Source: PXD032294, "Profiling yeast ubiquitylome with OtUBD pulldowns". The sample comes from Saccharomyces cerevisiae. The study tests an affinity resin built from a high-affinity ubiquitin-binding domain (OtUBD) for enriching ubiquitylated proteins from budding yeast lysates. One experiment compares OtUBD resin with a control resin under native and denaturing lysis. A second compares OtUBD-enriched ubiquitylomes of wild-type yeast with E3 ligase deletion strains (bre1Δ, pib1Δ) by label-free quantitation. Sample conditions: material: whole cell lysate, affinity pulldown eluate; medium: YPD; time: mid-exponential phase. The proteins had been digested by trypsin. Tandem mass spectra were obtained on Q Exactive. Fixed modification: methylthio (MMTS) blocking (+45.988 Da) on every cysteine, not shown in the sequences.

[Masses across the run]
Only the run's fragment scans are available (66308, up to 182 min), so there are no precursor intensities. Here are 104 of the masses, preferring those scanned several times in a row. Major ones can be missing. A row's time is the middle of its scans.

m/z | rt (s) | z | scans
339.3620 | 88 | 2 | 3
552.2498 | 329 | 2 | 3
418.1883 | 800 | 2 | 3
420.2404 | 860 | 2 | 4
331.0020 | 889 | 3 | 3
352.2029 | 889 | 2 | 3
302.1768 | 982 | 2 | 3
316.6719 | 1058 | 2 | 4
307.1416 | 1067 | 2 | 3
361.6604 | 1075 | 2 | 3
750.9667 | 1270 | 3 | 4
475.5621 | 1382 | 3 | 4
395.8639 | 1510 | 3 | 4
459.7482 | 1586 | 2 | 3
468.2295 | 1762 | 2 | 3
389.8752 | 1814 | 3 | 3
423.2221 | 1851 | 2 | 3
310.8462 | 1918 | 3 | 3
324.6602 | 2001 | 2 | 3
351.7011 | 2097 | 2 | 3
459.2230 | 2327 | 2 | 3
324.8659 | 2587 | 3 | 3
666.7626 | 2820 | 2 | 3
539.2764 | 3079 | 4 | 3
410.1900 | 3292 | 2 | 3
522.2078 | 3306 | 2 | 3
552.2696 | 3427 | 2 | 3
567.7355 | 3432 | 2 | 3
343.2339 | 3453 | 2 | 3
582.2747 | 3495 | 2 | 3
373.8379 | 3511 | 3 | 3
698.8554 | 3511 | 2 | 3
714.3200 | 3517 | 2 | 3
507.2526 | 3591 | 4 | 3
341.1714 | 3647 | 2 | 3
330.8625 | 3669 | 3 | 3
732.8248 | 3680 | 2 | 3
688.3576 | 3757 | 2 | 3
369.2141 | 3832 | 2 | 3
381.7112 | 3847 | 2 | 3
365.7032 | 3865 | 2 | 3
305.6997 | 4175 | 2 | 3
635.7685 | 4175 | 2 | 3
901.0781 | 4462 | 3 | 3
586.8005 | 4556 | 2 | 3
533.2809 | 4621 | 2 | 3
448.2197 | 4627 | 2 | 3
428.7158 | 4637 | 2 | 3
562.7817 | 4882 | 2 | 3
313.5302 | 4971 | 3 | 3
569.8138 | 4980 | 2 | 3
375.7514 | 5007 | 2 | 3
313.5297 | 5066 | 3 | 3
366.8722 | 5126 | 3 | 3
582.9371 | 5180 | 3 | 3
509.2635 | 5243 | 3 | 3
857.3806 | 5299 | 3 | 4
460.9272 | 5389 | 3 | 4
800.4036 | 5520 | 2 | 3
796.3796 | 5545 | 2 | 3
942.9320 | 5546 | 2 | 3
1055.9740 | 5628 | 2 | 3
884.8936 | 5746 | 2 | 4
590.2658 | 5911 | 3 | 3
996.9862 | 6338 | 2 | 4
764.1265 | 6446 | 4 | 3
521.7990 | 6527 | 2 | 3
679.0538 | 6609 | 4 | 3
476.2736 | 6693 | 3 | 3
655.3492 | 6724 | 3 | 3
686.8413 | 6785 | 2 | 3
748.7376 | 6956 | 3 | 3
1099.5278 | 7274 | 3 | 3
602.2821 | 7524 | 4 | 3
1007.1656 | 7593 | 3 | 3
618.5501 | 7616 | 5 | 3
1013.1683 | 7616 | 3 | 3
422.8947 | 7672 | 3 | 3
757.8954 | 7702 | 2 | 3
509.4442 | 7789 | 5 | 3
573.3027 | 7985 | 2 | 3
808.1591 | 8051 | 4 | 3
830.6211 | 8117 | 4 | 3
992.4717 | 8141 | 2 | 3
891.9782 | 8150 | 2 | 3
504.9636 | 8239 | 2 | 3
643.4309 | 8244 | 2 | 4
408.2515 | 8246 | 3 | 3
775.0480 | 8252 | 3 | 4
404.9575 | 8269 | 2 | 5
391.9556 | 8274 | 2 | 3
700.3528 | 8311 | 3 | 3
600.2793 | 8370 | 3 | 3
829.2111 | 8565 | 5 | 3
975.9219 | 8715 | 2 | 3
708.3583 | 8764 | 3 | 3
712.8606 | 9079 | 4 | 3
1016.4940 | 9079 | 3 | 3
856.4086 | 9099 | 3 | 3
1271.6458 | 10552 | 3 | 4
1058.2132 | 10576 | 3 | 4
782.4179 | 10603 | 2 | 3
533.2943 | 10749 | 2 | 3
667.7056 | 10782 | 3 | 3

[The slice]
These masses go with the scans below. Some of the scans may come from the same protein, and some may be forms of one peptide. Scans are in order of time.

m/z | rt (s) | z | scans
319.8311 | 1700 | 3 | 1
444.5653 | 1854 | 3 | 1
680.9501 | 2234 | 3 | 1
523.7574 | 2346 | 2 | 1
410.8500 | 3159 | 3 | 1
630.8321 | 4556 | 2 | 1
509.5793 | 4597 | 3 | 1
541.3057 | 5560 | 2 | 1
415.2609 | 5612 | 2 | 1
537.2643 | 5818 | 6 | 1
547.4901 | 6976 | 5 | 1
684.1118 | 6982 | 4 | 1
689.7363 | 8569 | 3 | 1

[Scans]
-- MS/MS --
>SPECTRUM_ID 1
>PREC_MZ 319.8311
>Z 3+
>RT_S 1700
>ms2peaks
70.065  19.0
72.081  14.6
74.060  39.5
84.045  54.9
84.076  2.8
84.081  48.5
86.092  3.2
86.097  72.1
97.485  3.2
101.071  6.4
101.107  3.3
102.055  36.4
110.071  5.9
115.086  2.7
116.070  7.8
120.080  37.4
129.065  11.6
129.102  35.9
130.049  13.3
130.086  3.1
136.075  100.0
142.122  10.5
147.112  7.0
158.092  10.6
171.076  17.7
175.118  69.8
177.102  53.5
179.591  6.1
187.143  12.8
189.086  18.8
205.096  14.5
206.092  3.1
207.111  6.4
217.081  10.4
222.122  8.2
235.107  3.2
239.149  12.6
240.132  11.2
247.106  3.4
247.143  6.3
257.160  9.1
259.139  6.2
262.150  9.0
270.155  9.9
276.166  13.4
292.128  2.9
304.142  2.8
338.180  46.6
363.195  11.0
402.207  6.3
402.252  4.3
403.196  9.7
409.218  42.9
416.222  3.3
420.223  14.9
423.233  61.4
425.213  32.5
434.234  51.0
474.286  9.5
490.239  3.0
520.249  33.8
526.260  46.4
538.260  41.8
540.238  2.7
Top hit: KQYEAYR
Est. probability: 0.99
From: Polyadenylate-binding protein, cytoplasmic and nuclear (PAB1, P04147)
Assigned peaks: {"immonium E-H2O": 84.045, "immonium K-NH3": 84.081, "immonium Q": 101.071, "a1": 101.107, "immonium E": 102.055, "b2-H2O++": 120.080, "immonium Y": 136.075, "y1-NH3": 158.092, "y1": 175.118, "b2-H2O": 239.149, "b2-NH3": 240.132, "b2": 257.160, "y2": 338.180, "b3-H2O": 402.207, "b3-NH3": 403.196, "y3": 409.218, "b3": 420.223, "y4-H2O": 520.249, "y4": 538.260}

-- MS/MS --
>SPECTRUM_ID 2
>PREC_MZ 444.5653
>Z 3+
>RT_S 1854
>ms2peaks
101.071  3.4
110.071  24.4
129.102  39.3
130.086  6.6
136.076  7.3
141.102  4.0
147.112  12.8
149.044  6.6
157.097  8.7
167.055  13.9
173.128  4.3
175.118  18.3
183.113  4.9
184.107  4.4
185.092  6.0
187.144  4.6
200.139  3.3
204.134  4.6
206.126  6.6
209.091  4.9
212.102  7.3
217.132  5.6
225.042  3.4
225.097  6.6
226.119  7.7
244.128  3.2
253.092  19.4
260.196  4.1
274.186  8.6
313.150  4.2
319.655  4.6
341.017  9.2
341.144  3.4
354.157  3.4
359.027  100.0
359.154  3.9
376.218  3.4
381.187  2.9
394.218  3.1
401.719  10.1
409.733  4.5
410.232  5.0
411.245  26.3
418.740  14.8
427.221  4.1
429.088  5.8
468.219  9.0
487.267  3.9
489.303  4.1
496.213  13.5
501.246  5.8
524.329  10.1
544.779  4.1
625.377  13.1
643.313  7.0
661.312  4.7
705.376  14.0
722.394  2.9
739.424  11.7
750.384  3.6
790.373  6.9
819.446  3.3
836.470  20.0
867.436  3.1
Top hit: DKDHPNTLHVR
Est. probability: 0.99
From: ER-derived vesicles protein ERV46 (ERV46, P39727)
Assigned peaks: {"immonium H": 110.071, "y1": 175.118, "y3++": 206.126, "b2-H2O": 226.119, "b2": 244.128, "y2": 274.186, "internal PNT": 313.150, "b3-H2O": 341.144, "b6++": 354.157, "b3": 359.154, "internal KDH": 381.187, "y3-NH3": 394.218, "y7-H2O++": 409.733, "y3": 411.245, "y7++": 418.740, "a4": 468.219, "y8++": 487.267, "b4": 496.213, "y4": 524.329, "y9++": 544.779, "y5": 625.377, "y6-NH3": 722.394, "y6": 739.424, "y7-NH3": 819.446, "y7": 836.470}

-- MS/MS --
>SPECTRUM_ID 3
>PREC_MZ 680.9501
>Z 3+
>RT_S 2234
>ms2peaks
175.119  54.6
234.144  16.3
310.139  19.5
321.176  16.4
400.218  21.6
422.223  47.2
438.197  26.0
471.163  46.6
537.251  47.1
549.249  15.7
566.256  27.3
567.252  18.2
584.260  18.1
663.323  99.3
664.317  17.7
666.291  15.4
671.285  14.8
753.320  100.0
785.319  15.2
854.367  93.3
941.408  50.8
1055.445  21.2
Top hit: DSMHISNSNNSTSEDTSSK
Est. probability: 0.99
From: Guanine nucleotide-binding protein subunit beta 1 (GPB1, Q08886)
Assigned peaks: {"y2": 234.144, "y3": 321.176, "y4": 422.223, "b4": 471.163, "y5": 537.251, "y6": 666.291, "b6": 671.285, "y7": 753.320, "b7": 785.319, "y8": 854.367, "y9": 941.408, "y10": 1055.445}

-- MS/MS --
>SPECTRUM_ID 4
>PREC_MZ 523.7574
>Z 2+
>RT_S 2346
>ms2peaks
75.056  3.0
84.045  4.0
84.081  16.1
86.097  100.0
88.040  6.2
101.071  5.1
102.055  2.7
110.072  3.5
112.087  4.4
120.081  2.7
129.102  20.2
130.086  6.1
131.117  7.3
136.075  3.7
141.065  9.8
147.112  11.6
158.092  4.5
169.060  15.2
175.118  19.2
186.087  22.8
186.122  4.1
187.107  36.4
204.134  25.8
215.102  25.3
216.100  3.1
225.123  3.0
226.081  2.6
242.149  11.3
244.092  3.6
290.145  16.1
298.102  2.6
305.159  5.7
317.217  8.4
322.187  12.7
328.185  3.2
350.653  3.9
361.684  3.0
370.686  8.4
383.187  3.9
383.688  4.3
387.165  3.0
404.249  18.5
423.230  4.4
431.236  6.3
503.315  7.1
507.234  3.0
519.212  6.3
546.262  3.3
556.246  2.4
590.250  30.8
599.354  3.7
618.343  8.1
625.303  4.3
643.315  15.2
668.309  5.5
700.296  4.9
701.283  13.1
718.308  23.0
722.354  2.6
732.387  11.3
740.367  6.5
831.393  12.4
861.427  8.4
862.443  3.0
Top hit: ANENDVSIGK
Est. probability: 0.99
From: Pre-rRNA-processing protein IPI3 (IPI3, P53877)
Assigned peaks: {"immonium E-H2O": 84.045, "immonium K-NH3": 84.081, "immonium L/I": 86.097, "immonium D": 88.040, "immonium E": 102.055, "y1-H2O": 129.102, "y1-NH3": 130.086, "y1": 147.112, "a2": 158.092, "b2-NH3": 169.060, "b2": 186.087, "y2-H2O": 186.122, "y2-NH3": 187.107, "y2": 204.134, "internal DV": 215.102, "internal NE-H2O": 226.081, "internal NE": 244.092, "b3-NH3": 298.102, "y3": 317.217, "y4": 404.249, "y5": 503.315, "y6": 618.343, "y7": 732.387, "y8": 861.427}

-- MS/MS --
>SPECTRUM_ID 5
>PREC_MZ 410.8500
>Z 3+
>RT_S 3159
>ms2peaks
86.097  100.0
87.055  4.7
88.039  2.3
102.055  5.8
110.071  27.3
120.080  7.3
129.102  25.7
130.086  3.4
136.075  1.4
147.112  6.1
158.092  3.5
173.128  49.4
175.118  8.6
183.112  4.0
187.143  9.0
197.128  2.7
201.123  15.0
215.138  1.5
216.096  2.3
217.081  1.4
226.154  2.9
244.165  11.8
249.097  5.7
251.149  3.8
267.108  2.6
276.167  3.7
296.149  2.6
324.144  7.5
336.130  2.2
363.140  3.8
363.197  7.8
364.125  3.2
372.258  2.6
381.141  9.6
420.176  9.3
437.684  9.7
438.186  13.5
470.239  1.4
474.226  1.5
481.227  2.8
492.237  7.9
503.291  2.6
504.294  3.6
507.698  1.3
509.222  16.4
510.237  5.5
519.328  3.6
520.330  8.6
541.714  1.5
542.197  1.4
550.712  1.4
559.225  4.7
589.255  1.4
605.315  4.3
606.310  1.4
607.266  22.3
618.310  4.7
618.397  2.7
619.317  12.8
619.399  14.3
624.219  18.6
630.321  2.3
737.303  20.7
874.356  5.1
Top hit: INEHLNEGCR
Est. probability: 0.99
From: ER-derived vesicles protein ERV46 (ERV46, P39727)
Assigned peaks: {"immonium L/I": 86.097, "immonium N": 87.055, "immonium E": 102.055, "immonium H": 110.071, "y1-NH3": 158.092, "y1": 175.118, "y7++": 437.684, "y9-NH3++": 550.712, "y9++": 559.225, "y5": 624.219, "y6": 737.303, "y7": 874.356}

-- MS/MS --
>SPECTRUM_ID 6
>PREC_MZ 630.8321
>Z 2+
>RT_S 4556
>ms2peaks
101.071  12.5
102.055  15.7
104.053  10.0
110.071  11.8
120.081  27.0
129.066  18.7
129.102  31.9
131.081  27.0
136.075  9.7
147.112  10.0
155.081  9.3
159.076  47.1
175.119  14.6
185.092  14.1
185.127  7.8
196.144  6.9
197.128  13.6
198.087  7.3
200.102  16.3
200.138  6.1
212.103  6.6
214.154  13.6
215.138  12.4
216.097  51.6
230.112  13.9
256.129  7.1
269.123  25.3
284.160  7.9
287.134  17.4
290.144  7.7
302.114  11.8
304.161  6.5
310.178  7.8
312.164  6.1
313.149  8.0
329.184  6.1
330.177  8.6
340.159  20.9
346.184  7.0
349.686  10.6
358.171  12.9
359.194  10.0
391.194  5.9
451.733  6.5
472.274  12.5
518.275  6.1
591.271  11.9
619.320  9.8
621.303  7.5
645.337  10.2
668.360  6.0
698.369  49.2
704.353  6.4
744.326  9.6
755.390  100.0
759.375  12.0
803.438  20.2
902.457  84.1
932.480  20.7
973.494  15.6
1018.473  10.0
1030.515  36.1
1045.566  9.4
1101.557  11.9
Top hit: TNIEALTHAYK
Est. probability: 0.99
From: Pre-rRNA-processing protein IPI3 (IPI3, P53877)
Assigned peaks: {"immonium E": 102.055, "immonium H": 110.071, "y1-H2O": 129.102, "immonium Y": 136.075, "y1": 147.112, "b2-H2O": 198.087, "b2": 216.097, "y2": 310.178, "b3": 329.184, "y4": 518.275, "y5": 619.320, "y7": 803.438, "y8": 932.480, "y9": 1045.566}

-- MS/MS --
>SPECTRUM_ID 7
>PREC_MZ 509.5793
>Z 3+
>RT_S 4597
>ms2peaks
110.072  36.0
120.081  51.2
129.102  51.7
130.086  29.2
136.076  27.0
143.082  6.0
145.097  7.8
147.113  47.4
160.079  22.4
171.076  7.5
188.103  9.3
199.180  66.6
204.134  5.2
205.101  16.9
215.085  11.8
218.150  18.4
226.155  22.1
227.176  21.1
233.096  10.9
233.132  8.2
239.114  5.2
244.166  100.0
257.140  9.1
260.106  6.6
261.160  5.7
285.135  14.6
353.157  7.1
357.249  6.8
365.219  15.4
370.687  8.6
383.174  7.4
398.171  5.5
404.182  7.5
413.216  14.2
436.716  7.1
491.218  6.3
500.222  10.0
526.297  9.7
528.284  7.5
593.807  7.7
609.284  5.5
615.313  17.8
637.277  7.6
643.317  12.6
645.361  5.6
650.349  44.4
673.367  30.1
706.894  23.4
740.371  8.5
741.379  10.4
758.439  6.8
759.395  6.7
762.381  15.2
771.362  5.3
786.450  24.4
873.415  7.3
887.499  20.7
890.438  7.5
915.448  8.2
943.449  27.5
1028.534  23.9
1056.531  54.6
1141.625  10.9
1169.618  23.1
Top hit: NTHFHQFSYFAK
Est. probability: 0.99
From: ER-derived vesicles protein ERV46 (ERV46, P39727)
Assigned peaks: {"immonium H": 110.072, "immonium F": 120.081, "y1-H2O": 129.102, "y1-NH3": 130.086, "immonium Y": 136.076, "y1": 147.113, "a2": 188.103, "y2": 218.150, "b3": 353.157, "y3": 365.219, "b6++": 383.174, "internal FSY": 398.171, "y7-H2O++": 436.716, "b8-H2O++": 491.218, "b4": 500.222, "y4": 528.284, "y5": 615.313, "b5": 637.277, "y6": 762.381, "y7-NH3": 873.415, "y7": 890.438}

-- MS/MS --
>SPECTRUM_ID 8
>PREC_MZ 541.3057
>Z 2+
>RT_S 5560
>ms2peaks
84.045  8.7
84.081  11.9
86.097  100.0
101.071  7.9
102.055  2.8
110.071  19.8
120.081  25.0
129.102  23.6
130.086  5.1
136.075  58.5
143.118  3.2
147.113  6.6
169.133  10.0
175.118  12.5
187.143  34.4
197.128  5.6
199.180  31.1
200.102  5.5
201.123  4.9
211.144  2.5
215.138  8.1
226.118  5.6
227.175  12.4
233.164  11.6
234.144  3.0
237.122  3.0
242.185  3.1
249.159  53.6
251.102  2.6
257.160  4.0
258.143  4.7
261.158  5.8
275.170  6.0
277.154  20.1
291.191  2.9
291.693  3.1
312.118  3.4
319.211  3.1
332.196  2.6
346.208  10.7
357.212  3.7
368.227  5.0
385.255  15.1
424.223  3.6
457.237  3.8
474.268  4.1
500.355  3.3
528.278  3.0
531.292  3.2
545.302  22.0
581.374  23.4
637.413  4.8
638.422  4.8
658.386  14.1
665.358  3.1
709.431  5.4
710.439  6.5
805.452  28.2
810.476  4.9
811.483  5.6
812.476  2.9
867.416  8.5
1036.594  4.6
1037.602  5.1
Top hit: YLFIAQAQK
Est. probability: 0.99
From: Pre-rRNA-processing protein IPI3 (IPI3, P53877)
Assigned peaks: {"immonium Q-NH3": 84.045, "immonium K-NH3": 84.081, "immonium L/I": 86.097, "immonium Q": 101.071, "immonium F": 120.081, "y1-H2O": 129.102, "y1-NH3": 130.086, "immonium Y": 136.075, "y1": 147.113, "internal AQ": 200.102, "internal LF-CO": 233.164, "a2": 249.159, "y2-H2O": 257.160, "y2-NH3": 258.143, "internal LF": 261.158, "y2": 275.170, "b2": 277.154, "internal FIA": 332.196, "y3": 346.208, "b3": 424.223, "y4-NH3": 457.237, "y4": 474.268, "y5-NH3": 528.278, "y5": 545.302, "y6": 658.386, "y7": 805.452}

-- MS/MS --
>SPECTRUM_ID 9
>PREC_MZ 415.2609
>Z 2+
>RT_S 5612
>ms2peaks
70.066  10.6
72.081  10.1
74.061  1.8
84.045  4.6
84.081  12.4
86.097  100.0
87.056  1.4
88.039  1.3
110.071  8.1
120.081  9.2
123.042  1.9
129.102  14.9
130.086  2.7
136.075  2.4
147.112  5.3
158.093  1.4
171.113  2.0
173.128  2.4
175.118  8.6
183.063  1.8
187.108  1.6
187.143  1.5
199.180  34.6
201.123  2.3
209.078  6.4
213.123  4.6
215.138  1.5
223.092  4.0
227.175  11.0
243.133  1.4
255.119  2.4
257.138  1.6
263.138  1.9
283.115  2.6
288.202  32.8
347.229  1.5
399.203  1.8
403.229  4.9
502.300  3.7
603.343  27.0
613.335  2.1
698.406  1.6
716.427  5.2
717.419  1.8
Top hit: LLTVDLR
Est. probability: 0.99
From: Guanine nucleotide-binding protein subunit beta 1 (GPB1, Q08886)
Assigned peaks: {"immonium V": 72.081, "immonium T": 74.061, "immonium L/I": 86.097, "immonium D": 88.039, "y1-NH3": 158.093, "internal TV-CO": 173.128, "y1": 175.118, "internal LT-CO": 187.143, "a2": 199.180, "internal TV": 201.123, "internal LT": 215.138, "b2": 227.175, "y2": 288.202, "y3": 403.229, "y4": 502.300, "y5": 603.343, "y6": 716.427}

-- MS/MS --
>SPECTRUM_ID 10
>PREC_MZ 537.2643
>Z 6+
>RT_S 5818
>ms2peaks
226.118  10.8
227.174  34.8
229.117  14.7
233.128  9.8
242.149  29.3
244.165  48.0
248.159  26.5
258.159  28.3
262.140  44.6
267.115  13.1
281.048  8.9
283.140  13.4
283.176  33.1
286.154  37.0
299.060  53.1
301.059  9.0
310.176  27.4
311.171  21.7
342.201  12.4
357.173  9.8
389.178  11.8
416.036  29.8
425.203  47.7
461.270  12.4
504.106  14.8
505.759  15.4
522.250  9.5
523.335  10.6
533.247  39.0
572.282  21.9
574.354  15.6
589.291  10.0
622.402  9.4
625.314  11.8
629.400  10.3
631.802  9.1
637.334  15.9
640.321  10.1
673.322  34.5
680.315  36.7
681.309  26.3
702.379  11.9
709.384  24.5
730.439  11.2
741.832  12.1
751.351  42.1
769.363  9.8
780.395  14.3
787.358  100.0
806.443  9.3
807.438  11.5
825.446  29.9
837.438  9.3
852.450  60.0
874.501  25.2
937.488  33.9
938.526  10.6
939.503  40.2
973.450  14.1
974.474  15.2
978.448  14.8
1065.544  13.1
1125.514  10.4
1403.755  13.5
Top hit: IQGNLHFAPGKPYQNAYGHFHDTSLYDK
Est. probability: 0.90
From: ER-derived vesicles protein ERV46 (ERV46, P39727)
Assigned peaks: {"b2": 242.149, "y2": 262.140, "y3": 425.203, "y5": 625.314, "y10++": 631.802, "y12++": 741.832, "y8": 978.448, "y9": 1125.514}

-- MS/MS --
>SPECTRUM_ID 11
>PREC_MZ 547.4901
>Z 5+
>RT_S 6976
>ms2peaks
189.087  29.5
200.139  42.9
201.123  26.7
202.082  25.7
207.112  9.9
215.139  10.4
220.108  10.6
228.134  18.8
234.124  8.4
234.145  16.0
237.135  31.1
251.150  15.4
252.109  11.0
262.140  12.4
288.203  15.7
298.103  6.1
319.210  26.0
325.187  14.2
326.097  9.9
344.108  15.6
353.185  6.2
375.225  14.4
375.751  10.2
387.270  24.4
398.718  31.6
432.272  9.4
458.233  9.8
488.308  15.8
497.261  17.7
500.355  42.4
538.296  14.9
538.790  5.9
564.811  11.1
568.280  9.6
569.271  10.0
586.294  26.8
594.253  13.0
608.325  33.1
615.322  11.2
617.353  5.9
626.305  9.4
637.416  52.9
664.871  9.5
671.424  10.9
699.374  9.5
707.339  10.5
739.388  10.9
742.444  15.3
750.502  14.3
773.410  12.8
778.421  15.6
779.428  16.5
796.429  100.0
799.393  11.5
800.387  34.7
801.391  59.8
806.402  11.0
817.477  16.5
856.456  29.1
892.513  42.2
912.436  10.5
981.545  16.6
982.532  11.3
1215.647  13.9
Top hit: TSNLNFNHIINHLSFGKPIQSHSK
Est. probability: 0.90
From: ER-derived vesicles protein ERV46 (ERV46, P39727)
Assigned peaks: {"b2": 189.087, "y2": 234.145, "y7++": 398.718, "y4": 458.233, "y10++": 564.811, "y5-H2O": 568.280, "y5-NH3": 569.271, "y5": 586.294, "y11++": 608.325, "b11-NH3++": 626.305, "y12++": 664.871, "y6": 699.374, "y20+++": 773.410, "y7-H2O": 778.421, "y7": 796.429, "y9": 981.545, "y11": 1215.647}

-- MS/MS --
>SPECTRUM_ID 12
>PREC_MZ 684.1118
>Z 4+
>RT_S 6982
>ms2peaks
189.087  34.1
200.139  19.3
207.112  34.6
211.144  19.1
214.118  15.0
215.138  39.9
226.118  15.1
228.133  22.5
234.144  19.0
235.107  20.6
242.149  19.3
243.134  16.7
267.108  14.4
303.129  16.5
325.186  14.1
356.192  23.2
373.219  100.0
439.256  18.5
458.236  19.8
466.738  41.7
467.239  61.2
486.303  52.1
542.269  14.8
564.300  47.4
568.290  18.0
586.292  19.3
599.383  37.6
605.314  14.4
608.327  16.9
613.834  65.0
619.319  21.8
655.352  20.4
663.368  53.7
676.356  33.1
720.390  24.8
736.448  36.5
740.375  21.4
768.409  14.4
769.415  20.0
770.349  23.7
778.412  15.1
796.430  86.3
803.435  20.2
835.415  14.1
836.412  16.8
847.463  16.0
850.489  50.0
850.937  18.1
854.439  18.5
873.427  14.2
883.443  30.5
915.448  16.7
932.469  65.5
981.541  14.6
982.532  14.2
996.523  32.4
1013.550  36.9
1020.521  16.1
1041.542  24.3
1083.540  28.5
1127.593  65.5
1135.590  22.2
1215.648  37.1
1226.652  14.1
Same neutral mass as scan 11, at another charge and at about the same time. Shared peaks include scan 11's b2, y2, y4, y5, y7, y9, y11 and y11++.
Top hit: TSNLNFNHIINHLSFGKPIQSHSK
Est. probability: 0.90
From: ER-derived vesicles protein ERV46 (ERV46, P39727)
Assigned peaks: {"b2": 189.087, "y2": 234.144, "b3": 303.129, "y4": 458.236, "y5": 586.292, "y11++": 608.327, "y7-H2O": 778.412, "y7": 796.430, "y9": 981.541, "y11": 1215.648}

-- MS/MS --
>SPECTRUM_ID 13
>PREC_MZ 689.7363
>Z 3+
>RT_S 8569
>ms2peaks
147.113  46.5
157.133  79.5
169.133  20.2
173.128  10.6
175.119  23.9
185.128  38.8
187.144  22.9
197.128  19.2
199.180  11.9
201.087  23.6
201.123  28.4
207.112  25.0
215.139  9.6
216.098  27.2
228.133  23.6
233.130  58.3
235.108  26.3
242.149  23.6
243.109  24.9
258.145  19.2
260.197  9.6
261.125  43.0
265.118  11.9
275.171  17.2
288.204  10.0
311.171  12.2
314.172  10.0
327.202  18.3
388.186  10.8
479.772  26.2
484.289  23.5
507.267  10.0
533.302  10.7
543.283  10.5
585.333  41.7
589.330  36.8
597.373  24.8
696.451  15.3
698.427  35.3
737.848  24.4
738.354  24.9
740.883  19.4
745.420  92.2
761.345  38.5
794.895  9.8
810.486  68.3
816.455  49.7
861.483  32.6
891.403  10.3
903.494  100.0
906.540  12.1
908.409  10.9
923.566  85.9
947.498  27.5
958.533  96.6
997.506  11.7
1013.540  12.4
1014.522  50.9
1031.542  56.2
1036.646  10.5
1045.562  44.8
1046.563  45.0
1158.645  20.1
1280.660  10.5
Top hit: LKGNAIVNLLQSAGVNTVQK
Est. probability: 0.99
From: Pre-rRNA-processing protein IPI3 (IPI3, P53877)
Assigned peaks: {"y1": 147.113, "internal SAG": 216.098, "internal AGV": 228.133, "internal GNA": 243.109, "y2-NH3": 258.145, "y2": 275.171, "internal IVN": 327.202, "b5": 484.289, "y10-H2O++": 507.267, "y5": 589.330, "b6": 597.373, "y7": 745.420, "b8": 810.486, "y8": 816.455, "y9": 903.494, "b9-NH3": 906.540, "b9": 923.566, "y10-H2O": 1013.540, "y10-NH3": 1014.522, "y10": 1031.542, "b10": 1036.646}

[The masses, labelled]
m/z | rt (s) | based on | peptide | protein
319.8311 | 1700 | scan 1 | KQYEAYR | PAB1
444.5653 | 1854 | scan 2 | DKDHPNTLHVR | ERV46
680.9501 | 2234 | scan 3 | DSMHISNSNNSTSEDTSSK | GPB1
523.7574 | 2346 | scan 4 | ANENDVSIGK | IPI3
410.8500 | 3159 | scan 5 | INEHLNEGCR | ERV46
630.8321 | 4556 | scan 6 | TNIEALTHAYK | IPI3
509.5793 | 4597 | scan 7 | NTHFHQFSYFAK | ERV46
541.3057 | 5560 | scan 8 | YLFIAQAQK | IPI3
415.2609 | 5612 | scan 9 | LLTVDLR | GPB1
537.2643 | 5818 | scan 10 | IQGNLHFAPGKPYQNAYGHFHDTSLYDK | ERV46
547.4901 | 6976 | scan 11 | TSNLNFNHIINHLSFGKPIQSHSK | ERV46
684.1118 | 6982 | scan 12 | TSNLNFNHIINHLSFGKPIQSHSK | ERV46
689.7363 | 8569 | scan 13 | LKGNAIVNLLQSAGVNTVQK | IPI3

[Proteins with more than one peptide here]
- Scans 2, 5, 7, 10, 11 and 12: 5 peptides of ER-derived vesicles protein ERV46 (ERV46, P39727). These scans cover residues 198-207, 217-268, 296-307 and 340-350 of its 415 residues.
- Scans 3 and 9: 2 peptides of Guanine nucleotide-binding protein subunit beta 1 (GPB1, Q08886). These scans cover residues 198-204 and 666-684 of its 897 residues.
- Scans 4, 6, 8 and 13: 4 peptides of Pre-rRNA-processing protein IPI3 (IPI3, P53877). These scans cover residues 44-52, 237-246, 289-308 and 525-535 of its 555 residues.